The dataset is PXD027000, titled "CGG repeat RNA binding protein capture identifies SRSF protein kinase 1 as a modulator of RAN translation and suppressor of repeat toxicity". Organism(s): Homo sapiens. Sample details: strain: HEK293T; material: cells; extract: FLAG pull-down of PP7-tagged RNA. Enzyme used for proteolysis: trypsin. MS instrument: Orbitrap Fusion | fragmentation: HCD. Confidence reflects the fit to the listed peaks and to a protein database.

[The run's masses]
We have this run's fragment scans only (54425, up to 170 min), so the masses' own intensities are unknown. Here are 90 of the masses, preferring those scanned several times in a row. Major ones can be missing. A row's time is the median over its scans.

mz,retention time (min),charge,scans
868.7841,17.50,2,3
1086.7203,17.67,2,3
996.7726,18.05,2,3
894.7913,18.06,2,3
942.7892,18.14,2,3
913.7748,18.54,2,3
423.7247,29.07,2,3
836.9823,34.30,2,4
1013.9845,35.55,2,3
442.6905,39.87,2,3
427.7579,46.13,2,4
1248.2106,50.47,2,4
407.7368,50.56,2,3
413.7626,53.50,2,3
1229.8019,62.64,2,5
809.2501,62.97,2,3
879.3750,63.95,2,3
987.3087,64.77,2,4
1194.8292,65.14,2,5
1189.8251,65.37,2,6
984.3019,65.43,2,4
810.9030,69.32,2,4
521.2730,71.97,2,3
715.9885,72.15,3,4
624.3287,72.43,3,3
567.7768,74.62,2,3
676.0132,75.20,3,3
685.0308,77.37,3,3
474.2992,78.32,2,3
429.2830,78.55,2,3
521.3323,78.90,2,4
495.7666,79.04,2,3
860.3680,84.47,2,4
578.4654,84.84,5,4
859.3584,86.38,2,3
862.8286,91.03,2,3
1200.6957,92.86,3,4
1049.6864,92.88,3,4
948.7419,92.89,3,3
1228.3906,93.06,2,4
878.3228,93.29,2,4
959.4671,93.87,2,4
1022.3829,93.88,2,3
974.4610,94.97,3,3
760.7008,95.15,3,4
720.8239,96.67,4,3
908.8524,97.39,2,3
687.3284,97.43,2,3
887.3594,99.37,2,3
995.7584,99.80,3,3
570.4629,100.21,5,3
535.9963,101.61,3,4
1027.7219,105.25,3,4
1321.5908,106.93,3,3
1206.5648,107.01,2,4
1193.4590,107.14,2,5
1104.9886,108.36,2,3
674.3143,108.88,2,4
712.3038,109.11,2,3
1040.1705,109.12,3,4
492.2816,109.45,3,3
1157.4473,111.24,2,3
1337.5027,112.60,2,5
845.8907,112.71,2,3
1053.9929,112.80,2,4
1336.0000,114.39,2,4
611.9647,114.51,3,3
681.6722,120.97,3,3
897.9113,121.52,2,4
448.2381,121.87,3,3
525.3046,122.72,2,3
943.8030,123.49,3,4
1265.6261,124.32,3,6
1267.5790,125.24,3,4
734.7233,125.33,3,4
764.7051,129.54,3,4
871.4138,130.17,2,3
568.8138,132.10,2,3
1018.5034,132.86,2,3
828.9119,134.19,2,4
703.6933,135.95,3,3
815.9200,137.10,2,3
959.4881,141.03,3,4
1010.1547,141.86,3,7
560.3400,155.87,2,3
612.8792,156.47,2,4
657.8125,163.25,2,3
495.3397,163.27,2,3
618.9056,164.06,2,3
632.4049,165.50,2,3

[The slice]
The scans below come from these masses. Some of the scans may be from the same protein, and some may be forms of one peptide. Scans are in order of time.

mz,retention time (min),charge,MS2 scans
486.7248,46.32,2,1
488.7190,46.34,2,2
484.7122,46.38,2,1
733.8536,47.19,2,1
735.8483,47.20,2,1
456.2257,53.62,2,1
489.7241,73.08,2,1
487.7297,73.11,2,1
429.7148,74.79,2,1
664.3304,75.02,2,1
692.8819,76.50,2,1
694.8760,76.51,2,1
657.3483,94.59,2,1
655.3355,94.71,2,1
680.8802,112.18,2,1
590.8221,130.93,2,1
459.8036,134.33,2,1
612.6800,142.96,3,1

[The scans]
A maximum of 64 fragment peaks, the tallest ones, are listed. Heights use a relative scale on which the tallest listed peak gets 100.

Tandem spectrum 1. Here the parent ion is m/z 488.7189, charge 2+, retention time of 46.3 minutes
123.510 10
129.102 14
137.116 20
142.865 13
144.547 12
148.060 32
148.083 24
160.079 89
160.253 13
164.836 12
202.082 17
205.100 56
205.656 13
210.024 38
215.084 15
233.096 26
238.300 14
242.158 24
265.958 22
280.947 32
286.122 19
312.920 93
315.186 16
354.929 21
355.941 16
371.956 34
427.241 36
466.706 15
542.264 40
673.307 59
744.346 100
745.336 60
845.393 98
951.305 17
Interpreted peaks:
137.116,y1-H2O
205.100,a2
215.084,b2-H2O
233.096,b2
242.158,y2
286.122,b3-H2O
427.241,y4
542.264,y5
673.307,y6
744.346,y7
845.393,y8
Best candidate: MTAMDNASK(+8) (almost certain)

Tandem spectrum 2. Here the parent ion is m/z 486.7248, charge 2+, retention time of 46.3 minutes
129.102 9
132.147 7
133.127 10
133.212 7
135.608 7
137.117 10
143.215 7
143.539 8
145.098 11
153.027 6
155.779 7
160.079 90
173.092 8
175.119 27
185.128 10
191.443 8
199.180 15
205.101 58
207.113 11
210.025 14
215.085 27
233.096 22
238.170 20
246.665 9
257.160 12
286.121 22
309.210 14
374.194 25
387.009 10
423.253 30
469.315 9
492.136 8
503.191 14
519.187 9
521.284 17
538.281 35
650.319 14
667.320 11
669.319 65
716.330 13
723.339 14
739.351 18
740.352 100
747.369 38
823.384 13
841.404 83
Relative to scan 1, the neutral mass is about 3.99 Da lighter. Shared peaks include that scan's b2. Moved by the same mass: that scan's y2 to 238.170, y4 to 423.253, y5 to 538.281, y6 to 669.319, y7 to 740.352.
Interpreted peaks:
133.127,y1-H2O
145.098,internal-TA-CO
173.092,internal-TA
205.101,a2
215.085,b2-H2O
233.096,b2
238.170,y2
286.121,b3-H2O
309.210,y3
423.253,y4
538.281,y5
669.319,y6
723.339,y7-NH3
740.352,y7
823.384,y8-H2O
841.404,y8
Best candidate: MTAMDNASK(+4) (almost certain)

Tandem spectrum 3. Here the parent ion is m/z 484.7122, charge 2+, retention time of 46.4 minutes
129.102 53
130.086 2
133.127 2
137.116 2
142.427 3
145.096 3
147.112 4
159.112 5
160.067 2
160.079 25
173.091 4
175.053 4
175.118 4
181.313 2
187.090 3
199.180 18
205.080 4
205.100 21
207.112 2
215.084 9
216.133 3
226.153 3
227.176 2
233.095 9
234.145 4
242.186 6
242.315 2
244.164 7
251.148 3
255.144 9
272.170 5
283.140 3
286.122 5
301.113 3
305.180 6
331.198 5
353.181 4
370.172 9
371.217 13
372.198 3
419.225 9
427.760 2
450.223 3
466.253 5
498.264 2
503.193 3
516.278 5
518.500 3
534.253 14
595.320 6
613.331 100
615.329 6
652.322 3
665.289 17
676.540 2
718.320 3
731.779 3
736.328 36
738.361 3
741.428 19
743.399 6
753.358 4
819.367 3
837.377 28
Compared with scan 2, the neutral mass is about 4.03 Da lighter. Recurring here: scan 2's b2. Shifted by that mass: scan 2's y2 to 234.145, y3 to 305.180, y4 to 419.225, y5 to 534.253, y6 to 665.289.
Interpreted peaks:
129.102,y1-H2O
130.086,y1-NH3
147.112,y1
205.100,a2
215.084,b2-H2O
216.133,y2-H2O
233.095,b2
234.145,y2
286.122,b3-H2O
301.113,internal-DNA
305.180,y3
419.225,y4
534.253,y5
665.289,y6
718.320,y7-H2O
736.328,y7
819.367,y8-H2O
837.377,y8
Best candidate: MTAMDNASK (almost certain)

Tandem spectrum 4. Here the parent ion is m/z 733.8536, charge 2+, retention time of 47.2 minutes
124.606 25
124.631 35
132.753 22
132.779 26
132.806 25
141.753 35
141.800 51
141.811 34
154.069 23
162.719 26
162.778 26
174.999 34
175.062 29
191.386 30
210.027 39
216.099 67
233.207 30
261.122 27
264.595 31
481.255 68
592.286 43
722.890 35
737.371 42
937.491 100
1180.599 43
Interpreted peaks:
216.099,b3
481.255,y5
592.286,y6-NH3
737.371,y7
937.491,y9
Best candidate: TGGADQSLQQGEGSK(+4) (highly likely)

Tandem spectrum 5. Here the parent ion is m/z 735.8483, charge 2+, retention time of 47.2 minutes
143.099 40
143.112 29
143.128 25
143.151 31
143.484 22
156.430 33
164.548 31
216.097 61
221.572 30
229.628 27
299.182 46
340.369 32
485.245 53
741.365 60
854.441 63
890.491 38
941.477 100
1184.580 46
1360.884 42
Relative to scan 4, the neutral mass is about 3.99 Da heavier. The peaks in common include scan 4's b3. Shifted by that mass: that scan's y5 to 485.245, y7 to 741.365, y9 to 941.477.
Interpreted peaks:
216.097,b3
299.182,y3
485.245,y5
741.365,y7
854.441,y8
941.477,y9
1184.580,y11
Best candidate: TGGADQSLQQGEGSK(+8) (almost certain)

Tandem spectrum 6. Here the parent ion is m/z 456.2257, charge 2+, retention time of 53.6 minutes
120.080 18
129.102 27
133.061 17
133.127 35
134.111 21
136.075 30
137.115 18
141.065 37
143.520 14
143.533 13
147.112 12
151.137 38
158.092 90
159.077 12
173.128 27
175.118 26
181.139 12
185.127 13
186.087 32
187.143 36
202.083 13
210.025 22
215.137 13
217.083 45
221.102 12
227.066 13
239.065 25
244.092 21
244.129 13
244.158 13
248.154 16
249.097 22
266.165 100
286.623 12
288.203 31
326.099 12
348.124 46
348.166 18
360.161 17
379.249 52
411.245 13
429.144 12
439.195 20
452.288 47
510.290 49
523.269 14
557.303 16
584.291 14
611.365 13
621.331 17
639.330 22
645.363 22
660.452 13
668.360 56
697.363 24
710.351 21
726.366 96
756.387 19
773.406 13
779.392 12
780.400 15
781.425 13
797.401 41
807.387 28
Interpreted peaks:
133.127,y1-H2O
134.111,y1-NH3
151.137,y1
158.092,a2
186.087,b2
248.154,y2-H2O
266.165,y2
348.124,internal-SEM
360.161,internal-MID
379.249,y3
510.290,y4
639.330,y5
726.366,y6
779.392,y7-H2O
797.401,y7
Best candidate: NASEMIDK(+4) (almost certain)

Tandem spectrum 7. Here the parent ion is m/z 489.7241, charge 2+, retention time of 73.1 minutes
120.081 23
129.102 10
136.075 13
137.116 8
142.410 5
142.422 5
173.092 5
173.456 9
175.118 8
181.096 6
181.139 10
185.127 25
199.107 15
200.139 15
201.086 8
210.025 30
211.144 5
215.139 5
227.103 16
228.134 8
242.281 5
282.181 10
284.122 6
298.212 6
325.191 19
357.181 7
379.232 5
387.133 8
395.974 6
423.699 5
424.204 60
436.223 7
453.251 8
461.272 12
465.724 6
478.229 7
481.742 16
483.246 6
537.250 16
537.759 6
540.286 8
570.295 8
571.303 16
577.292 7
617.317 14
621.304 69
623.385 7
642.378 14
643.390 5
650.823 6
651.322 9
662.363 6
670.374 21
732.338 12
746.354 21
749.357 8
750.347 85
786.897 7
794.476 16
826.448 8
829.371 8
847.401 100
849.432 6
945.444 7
Interpreted peaks:
136.075,Y immonium
185.127,y1
199.107,internal-PE-CO
227.103,internal-PE
298.212,y2
387.133,internal-PEC(cam)
424.204,y6++
461.272,y3
621.304,y4
732.338,y5-H2O
750.347,y5
847.401,y6
Best candidate: MPEC(cam)YIR(+10) (almost certain)

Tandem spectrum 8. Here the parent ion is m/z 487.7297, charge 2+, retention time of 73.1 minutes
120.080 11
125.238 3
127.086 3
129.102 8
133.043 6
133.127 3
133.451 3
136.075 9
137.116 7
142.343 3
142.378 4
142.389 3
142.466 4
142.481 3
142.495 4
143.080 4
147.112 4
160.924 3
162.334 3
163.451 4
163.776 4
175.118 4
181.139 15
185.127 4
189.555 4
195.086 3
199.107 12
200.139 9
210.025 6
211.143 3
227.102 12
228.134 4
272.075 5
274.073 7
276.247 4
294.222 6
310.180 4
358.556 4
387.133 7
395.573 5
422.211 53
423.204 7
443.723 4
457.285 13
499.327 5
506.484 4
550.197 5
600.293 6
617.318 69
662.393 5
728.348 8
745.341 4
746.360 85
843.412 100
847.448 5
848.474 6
Relative to scan 7, the neutral mass is about 3.99 Da lighter. Moved by the same mass: that scan's y1 to 181.139, y2 to 294.222, y3 to 457.285, y4 to 617.318, y5 to 746.360.
Interpreted peaks:
133.043,C(cam) immonium
136.075,Y immonium
181.139,y1
199.107,internal-PE-CO
227.102,internal-PE
294.222,y2
387.133,internal-PEC(cam)
422.211,y6++
457.285,y3
550.197,internal-PEC(cam)Y
600.293,y4-NH3
617.318,y4
728.348,y5-H2O
746.360,y5
843.412,y6
Best candidate: MPEC(cam)YIR(+6) (almost certain)

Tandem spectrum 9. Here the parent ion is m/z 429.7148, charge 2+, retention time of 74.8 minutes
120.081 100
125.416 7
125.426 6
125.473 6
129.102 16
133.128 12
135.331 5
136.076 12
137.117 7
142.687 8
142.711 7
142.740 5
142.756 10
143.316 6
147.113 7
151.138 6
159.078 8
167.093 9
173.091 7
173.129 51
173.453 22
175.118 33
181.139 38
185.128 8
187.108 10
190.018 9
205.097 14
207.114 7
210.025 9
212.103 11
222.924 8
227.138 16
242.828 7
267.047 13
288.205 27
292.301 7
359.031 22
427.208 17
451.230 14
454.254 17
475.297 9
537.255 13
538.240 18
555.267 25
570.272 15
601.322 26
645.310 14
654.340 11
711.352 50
Interpreted peaks:
120.081,F immonium
181.139,y1
205.097,b2
427.208,y3
537.255,y4-H2O
538.240,y4-NH3
555.267,y4
654.340,y5
711.352,y6
Best candidate: FGVQMDR(+6) (almost certain)

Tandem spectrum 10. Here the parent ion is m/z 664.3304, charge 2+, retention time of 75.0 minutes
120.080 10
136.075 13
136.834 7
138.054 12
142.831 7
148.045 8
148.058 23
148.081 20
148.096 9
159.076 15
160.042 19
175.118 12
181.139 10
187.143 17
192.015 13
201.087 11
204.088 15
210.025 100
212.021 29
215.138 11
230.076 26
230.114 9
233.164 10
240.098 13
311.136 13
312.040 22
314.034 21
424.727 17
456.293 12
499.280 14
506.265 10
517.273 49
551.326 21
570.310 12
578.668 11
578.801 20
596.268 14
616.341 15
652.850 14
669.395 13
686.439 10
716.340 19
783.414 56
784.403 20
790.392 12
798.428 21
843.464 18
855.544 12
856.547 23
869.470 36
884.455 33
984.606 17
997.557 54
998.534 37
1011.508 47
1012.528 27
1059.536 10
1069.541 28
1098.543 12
Interpreted peaks:
159.076,b2
230.114,b3
506.265,y9++
716.340,y6
1011.508,y9
1098.543,y10
Best candidate: SAASPVVSSMPER(+10) (less likely)

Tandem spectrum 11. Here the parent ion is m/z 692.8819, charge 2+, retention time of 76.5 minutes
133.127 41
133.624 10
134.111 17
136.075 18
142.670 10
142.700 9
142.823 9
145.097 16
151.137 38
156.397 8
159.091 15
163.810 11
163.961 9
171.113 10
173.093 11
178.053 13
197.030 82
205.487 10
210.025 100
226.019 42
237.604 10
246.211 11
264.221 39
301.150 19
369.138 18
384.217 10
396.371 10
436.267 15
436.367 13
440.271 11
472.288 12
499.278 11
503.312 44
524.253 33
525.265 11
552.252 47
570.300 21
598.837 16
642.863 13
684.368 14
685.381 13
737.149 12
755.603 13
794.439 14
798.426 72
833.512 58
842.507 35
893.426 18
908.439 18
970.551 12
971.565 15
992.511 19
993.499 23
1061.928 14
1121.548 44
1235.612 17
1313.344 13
Interpreted peaks:
133.127,y1-H2O
134.111,y1-NH3
145.097,a2
151.137,y1
173.093,b2
246.211,y2-H2O
264.221,y2
301.150,b3
524.253,a5
552.252,b5
684.368,prec-NH3++
833.512,y7
893.426,b8
970.551,y8
992.511,b9
1121.548,b10
Best candidate: TAQNHPMLVELK(+4) (almost certain)

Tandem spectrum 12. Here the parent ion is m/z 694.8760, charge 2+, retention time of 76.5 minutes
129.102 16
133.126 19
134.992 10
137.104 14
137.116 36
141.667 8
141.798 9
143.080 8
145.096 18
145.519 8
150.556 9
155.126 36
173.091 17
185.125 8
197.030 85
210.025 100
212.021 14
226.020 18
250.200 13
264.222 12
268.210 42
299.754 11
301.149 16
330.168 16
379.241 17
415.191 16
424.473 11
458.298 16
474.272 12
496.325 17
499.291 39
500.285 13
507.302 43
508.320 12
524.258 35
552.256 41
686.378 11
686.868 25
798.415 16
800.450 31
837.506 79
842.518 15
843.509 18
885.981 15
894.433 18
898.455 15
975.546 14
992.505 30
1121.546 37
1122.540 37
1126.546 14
Relative to scan 11, the neutral mass is about 3.99 Da heavier. Recurring here: scan 11's b2, b3, b5, b9 and b10. Shifted by that mass: scan 11's y1 to 155.126, y2 to 268.210, y7 to 837.506.
Interpreted peaks:
137.116,y1-H2O
145.096,a2
155.126,y1
173.091,b2
250.200,y2-H2O
268.210,y2
301.149,b3
379.241,y3-H2O
415.191,b4
496.325,y4
524.258,a5
552.256,b5
837.506,y7
992.505,b9
1121.546,b10
1122.540,b10 iso1
Best candidate: TAQNHPMLVELK(+8) (almost certain)

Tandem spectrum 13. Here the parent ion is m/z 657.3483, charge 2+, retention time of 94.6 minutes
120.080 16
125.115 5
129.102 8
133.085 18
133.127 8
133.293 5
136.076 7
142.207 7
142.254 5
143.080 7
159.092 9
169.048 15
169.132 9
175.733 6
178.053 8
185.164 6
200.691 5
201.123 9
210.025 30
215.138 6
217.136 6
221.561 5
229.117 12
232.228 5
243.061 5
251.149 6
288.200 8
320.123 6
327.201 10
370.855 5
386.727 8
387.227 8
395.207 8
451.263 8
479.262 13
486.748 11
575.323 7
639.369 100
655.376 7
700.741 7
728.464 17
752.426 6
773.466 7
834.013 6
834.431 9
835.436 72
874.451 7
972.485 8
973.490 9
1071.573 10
Interpreted peaks:
133.127,y1-H2O
201.123,a2
229.117,b2
451.263,a4
479.262,b4
486.748,y8++
835.436,y7
972.485,y8
973.490,y8 iso1
Best candidate: DLLHPSLEEEK(+4) (about even)

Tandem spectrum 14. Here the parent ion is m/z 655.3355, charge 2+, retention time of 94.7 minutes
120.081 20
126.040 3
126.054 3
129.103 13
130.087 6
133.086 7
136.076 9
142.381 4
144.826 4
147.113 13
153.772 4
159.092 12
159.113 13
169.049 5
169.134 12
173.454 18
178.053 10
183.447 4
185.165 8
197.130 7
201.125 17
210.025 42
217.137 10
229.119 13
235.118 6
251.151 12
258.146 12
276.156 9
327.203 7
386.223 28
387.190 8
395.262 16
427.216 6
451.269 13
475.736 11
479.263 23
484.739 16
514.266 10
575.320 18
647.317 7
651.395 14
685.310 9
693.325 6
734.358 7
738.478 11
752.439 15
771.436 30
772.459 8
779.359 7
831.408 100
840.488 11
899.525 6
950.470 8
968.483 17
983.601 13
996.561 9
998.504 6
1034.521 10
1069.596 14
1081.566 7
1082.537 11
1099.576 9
Interpreted peaks:
129.103,y1-H2O
130.087,y1-NH3
147.113,y1
201.125,a2
229.119,b2
258.146,y2-H2O
276.156,y2
387.190,y3-H2O
451.269,a4
475.736,y8-H2O++
479.263,b4
484.739,y8++
685.310,internal-PSLEEE
734.358,y6
831.408,y7
950.470,y8-H2O
1034.521,b9
1081.566,y9
Best candidate: DLLHPSLEEEK (almost certain)

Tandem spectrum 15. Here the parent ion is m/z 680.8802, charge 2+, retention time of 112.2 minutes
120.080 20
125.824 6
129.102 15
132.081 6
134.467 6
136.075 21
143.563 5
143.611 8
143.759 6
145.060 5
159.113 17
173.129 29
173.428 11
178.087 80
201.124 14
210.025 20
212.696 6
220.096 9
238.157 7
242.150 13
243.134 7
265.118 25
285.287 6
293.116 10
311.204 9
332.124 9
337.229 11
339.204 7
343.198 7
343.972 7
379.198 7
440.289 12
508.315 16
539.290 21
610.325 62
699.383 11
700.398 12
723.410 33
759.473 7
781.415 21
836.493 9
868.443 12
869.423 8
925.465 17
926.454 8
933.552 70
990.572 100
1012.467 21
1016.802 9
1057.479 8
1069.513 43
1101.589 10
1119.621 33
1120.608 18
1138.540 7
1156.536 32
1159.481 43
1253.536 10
Interpreted peaks:
238.157,y2
242.150,b3
337.229,y3
539.290,y5
610.325,y6
723.410,y7
836.493,y8
933.552,y9
990.572,y10
1101.589,y11-H2O
1119.621,y11
Best candidate: AGIEGPLLASDVGR(+6) (almost certain)

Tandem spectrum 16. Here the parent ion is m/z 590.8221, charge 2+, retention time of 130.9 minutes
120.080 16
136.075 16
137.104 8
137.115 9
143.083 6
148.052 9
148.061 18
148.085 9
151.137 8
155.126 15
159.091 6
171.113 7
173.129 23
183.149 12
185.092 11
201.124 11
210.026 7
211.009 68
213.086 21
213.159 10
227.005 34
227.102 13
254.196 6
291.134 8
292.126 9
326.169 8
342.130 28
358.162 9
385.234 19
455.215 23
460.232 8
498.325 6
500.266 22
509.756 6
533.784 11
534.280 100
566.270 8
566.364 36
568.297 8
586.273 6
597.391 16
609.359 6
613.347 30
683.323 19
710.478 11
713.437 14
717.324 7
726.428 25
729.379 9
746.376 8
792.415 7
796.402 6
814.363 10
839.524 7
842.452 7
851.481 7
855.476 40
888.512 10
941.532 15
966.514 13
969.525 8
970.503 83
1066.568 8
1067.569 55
Interpreted peaks:
137.115,y1-H2O
155.126,y1
183.149,a2
185.092,internal-PD-CO
213.086,internal-PD
254.196,y2
326.169,b3
342.130,internal-PDE
358.162,internal-DEI
385.234,y3
455.215,b4
500.266,y4
534.280,y9++
568.297,b5
613.347,y5
683.323,internal-PDEIID
726.428,y6
796.402,b7
855.476,y7
970.503,y8
1067.569,y9
Best candidate: IPDEIIDMVK(+8) (almost certain)

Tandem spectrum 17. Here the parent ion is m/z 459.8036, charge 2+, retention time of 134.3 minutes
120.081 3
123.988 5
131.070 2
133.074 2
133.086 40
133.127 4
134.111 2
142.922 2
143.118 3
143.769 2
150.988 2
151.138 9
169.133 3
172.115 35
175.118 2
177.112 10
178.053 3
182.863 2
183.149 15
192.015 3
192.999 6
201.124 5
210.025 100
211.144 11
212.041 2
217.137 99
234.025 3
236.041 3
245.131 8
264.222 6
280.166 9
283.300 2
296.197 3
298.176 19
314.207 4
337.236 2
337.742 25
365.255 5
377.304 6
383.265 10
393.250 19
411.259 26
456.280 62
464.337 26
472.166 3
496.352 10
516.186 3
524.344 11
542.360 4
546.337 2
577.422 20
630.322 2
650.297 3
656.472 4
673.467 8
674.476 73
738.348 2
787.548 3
Interpreted peaks:
133.127,y1-H2O
134.111,y1-NH3
151.138,y1
217.137,a2
245.131,b2
264.222,y2
280.166,internal-PLS-H2O
296.197,internal-LSL-H2O
298.176,internal-PLS
314.207,internal-LSL
337.742,y6++
377.304,y3
411.259,internal-LPLS
464.337,y4
524.344,internal-PLSLL
577.422,y5
656.472,y6-H2O
674.476,y6
Best candidate: MLPLSLLK(+4) (almost certain)

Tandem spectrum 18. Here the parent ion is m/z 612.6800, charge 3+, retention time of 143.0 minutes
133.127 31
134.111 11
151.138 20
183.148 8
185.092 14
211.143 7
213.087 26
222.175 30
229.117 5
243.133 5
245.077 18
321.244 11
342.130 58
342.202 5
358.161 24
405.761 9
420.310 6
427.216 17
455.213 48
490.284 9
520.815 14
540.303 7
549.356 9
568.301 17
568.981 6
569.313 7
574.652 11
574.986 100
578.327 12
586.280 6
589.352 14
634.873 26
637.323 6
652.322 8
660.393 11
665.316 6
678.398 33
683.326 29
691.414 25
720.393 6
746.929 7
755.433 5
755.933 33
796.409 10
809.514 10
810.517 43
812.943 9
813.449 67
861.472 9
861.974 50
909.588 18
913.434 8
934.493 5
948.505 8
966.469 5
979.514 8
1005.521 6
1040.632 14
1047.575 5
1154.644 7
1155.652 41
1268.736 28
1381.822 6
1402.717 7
Compared with scan 16, the neutral mass is about 655.39 Da heavier. Recurring here: that scan's b4, b5 and b7. Moved by the same mass: scan 16's y1 to 810.517 (y7 here), y2 to 909.588 (y8 here), y3 to 1040.632 (y9 here), y4 to 1155.652 (y10 here), y5 to 1268.736 (y11 here).
Interpreted peaks:
133.127,y1-H2O
134.111,y1-NH3
151.138,y1
183.148,a2
185.092,internal-PD-CO
211.143,b2
213.087,internal-PD
222.175,y2
229.117,internal-ID
243.133,internal-EI
245.077,internal-DE
321.244,y3
342.130,internal-PDE
342.202,internal-IID
358.161,internal-DEI
405.761,y7++
420.310,y4
427.216,a4
455.213,b4
490.284,internal-VK(+4)EE
520.815,y9++
540.303,a5
549.356,y5
568.301,b5
574.986,y15+++
578.327,y10++
634.873,y11++
660.393,y6-H2O
678.398,y6
683.326,internal-PDEIID
691.414,y12++
746.929,y13-H2O++
755.933,y13++
796.409,b7
810.517,y7
813.449,y14++
861.974,y15++
909.588,y8
1040.632,y9
1155.652,y10
1268.736,y11
1381.822,y12
Best candidate: IPDEIIDMVK(+4)EEVVAK(+4) (almost certain)

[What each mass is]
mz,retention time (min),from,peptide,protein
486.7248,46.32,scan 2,MTAMDNASK(+4),ATP5F1C
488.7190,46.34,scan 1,MTAMDNASK(+8),ATP5F1C
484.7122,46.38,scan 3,MTAMDNASK,ATP5F1C
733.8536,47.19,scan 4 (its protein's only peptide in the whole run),TGGADQSLQQGEGSK(+4),SRP19 (rests on one peptide)
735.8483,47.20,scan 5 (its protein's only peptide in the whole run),TGGADQSLQQGEGSK(+8),SRP19 (rests on one peptide)
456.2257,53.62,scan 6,NASEMIDK(+4),ATP5F1C
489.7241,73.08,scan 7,MPEC(cam)YIR(+10),LSM4
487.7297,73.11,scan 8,MPEC(cam)YIR(+6),LSM4
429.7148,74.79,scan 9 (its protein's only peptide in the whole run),FGVQMDR(+6),CTTN (rests on one peptide)
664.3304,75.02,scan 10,SAASPVVSSMPER(+10) (only a guess),"SON, if the peptide is right"
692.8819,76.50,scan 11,TAQNHPMLVELK(+4),LSM4
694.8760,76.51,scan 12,TAQNHPMLVELK(+8),LSM4
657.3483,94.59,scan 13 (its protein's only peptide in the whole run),DLLHPSLEEEK(+4) (only a guess),"RPS27L, if the peptide is right (rests on one peptide)"
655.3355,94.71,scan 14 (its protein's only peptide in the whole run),DLLHPSLEEEK,RPS27L (rests on one peptide)
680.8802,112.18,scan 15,AGIEGPLLASDVGR(+6),SON
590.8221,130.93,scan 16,IPDEIIDMVK(+8),LSM4
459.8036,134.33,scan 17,MLPLSLLK(+4),LSM4
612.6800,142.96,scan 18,IPDEIIDMVK(+4)EEVVAK(+4),LSM4

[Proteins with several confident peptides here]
- Scans 1, 2, 3 and 6: 2 peptides of ATP synthase F(1) complex subunit gamma, mitochondrial (ATP5F1C, P36542). These scans cover residues 254-270 of its 298 residues.
- Scans 7, 8, 11, 12, 16, 17 and 18: 5 peptides of U6 snRNA-associated Sm-like protein LSm4 (LSM4, Q9Y4Z0). These scans cover residues 1-20, 56-62 and 71-86 of its 139 residues.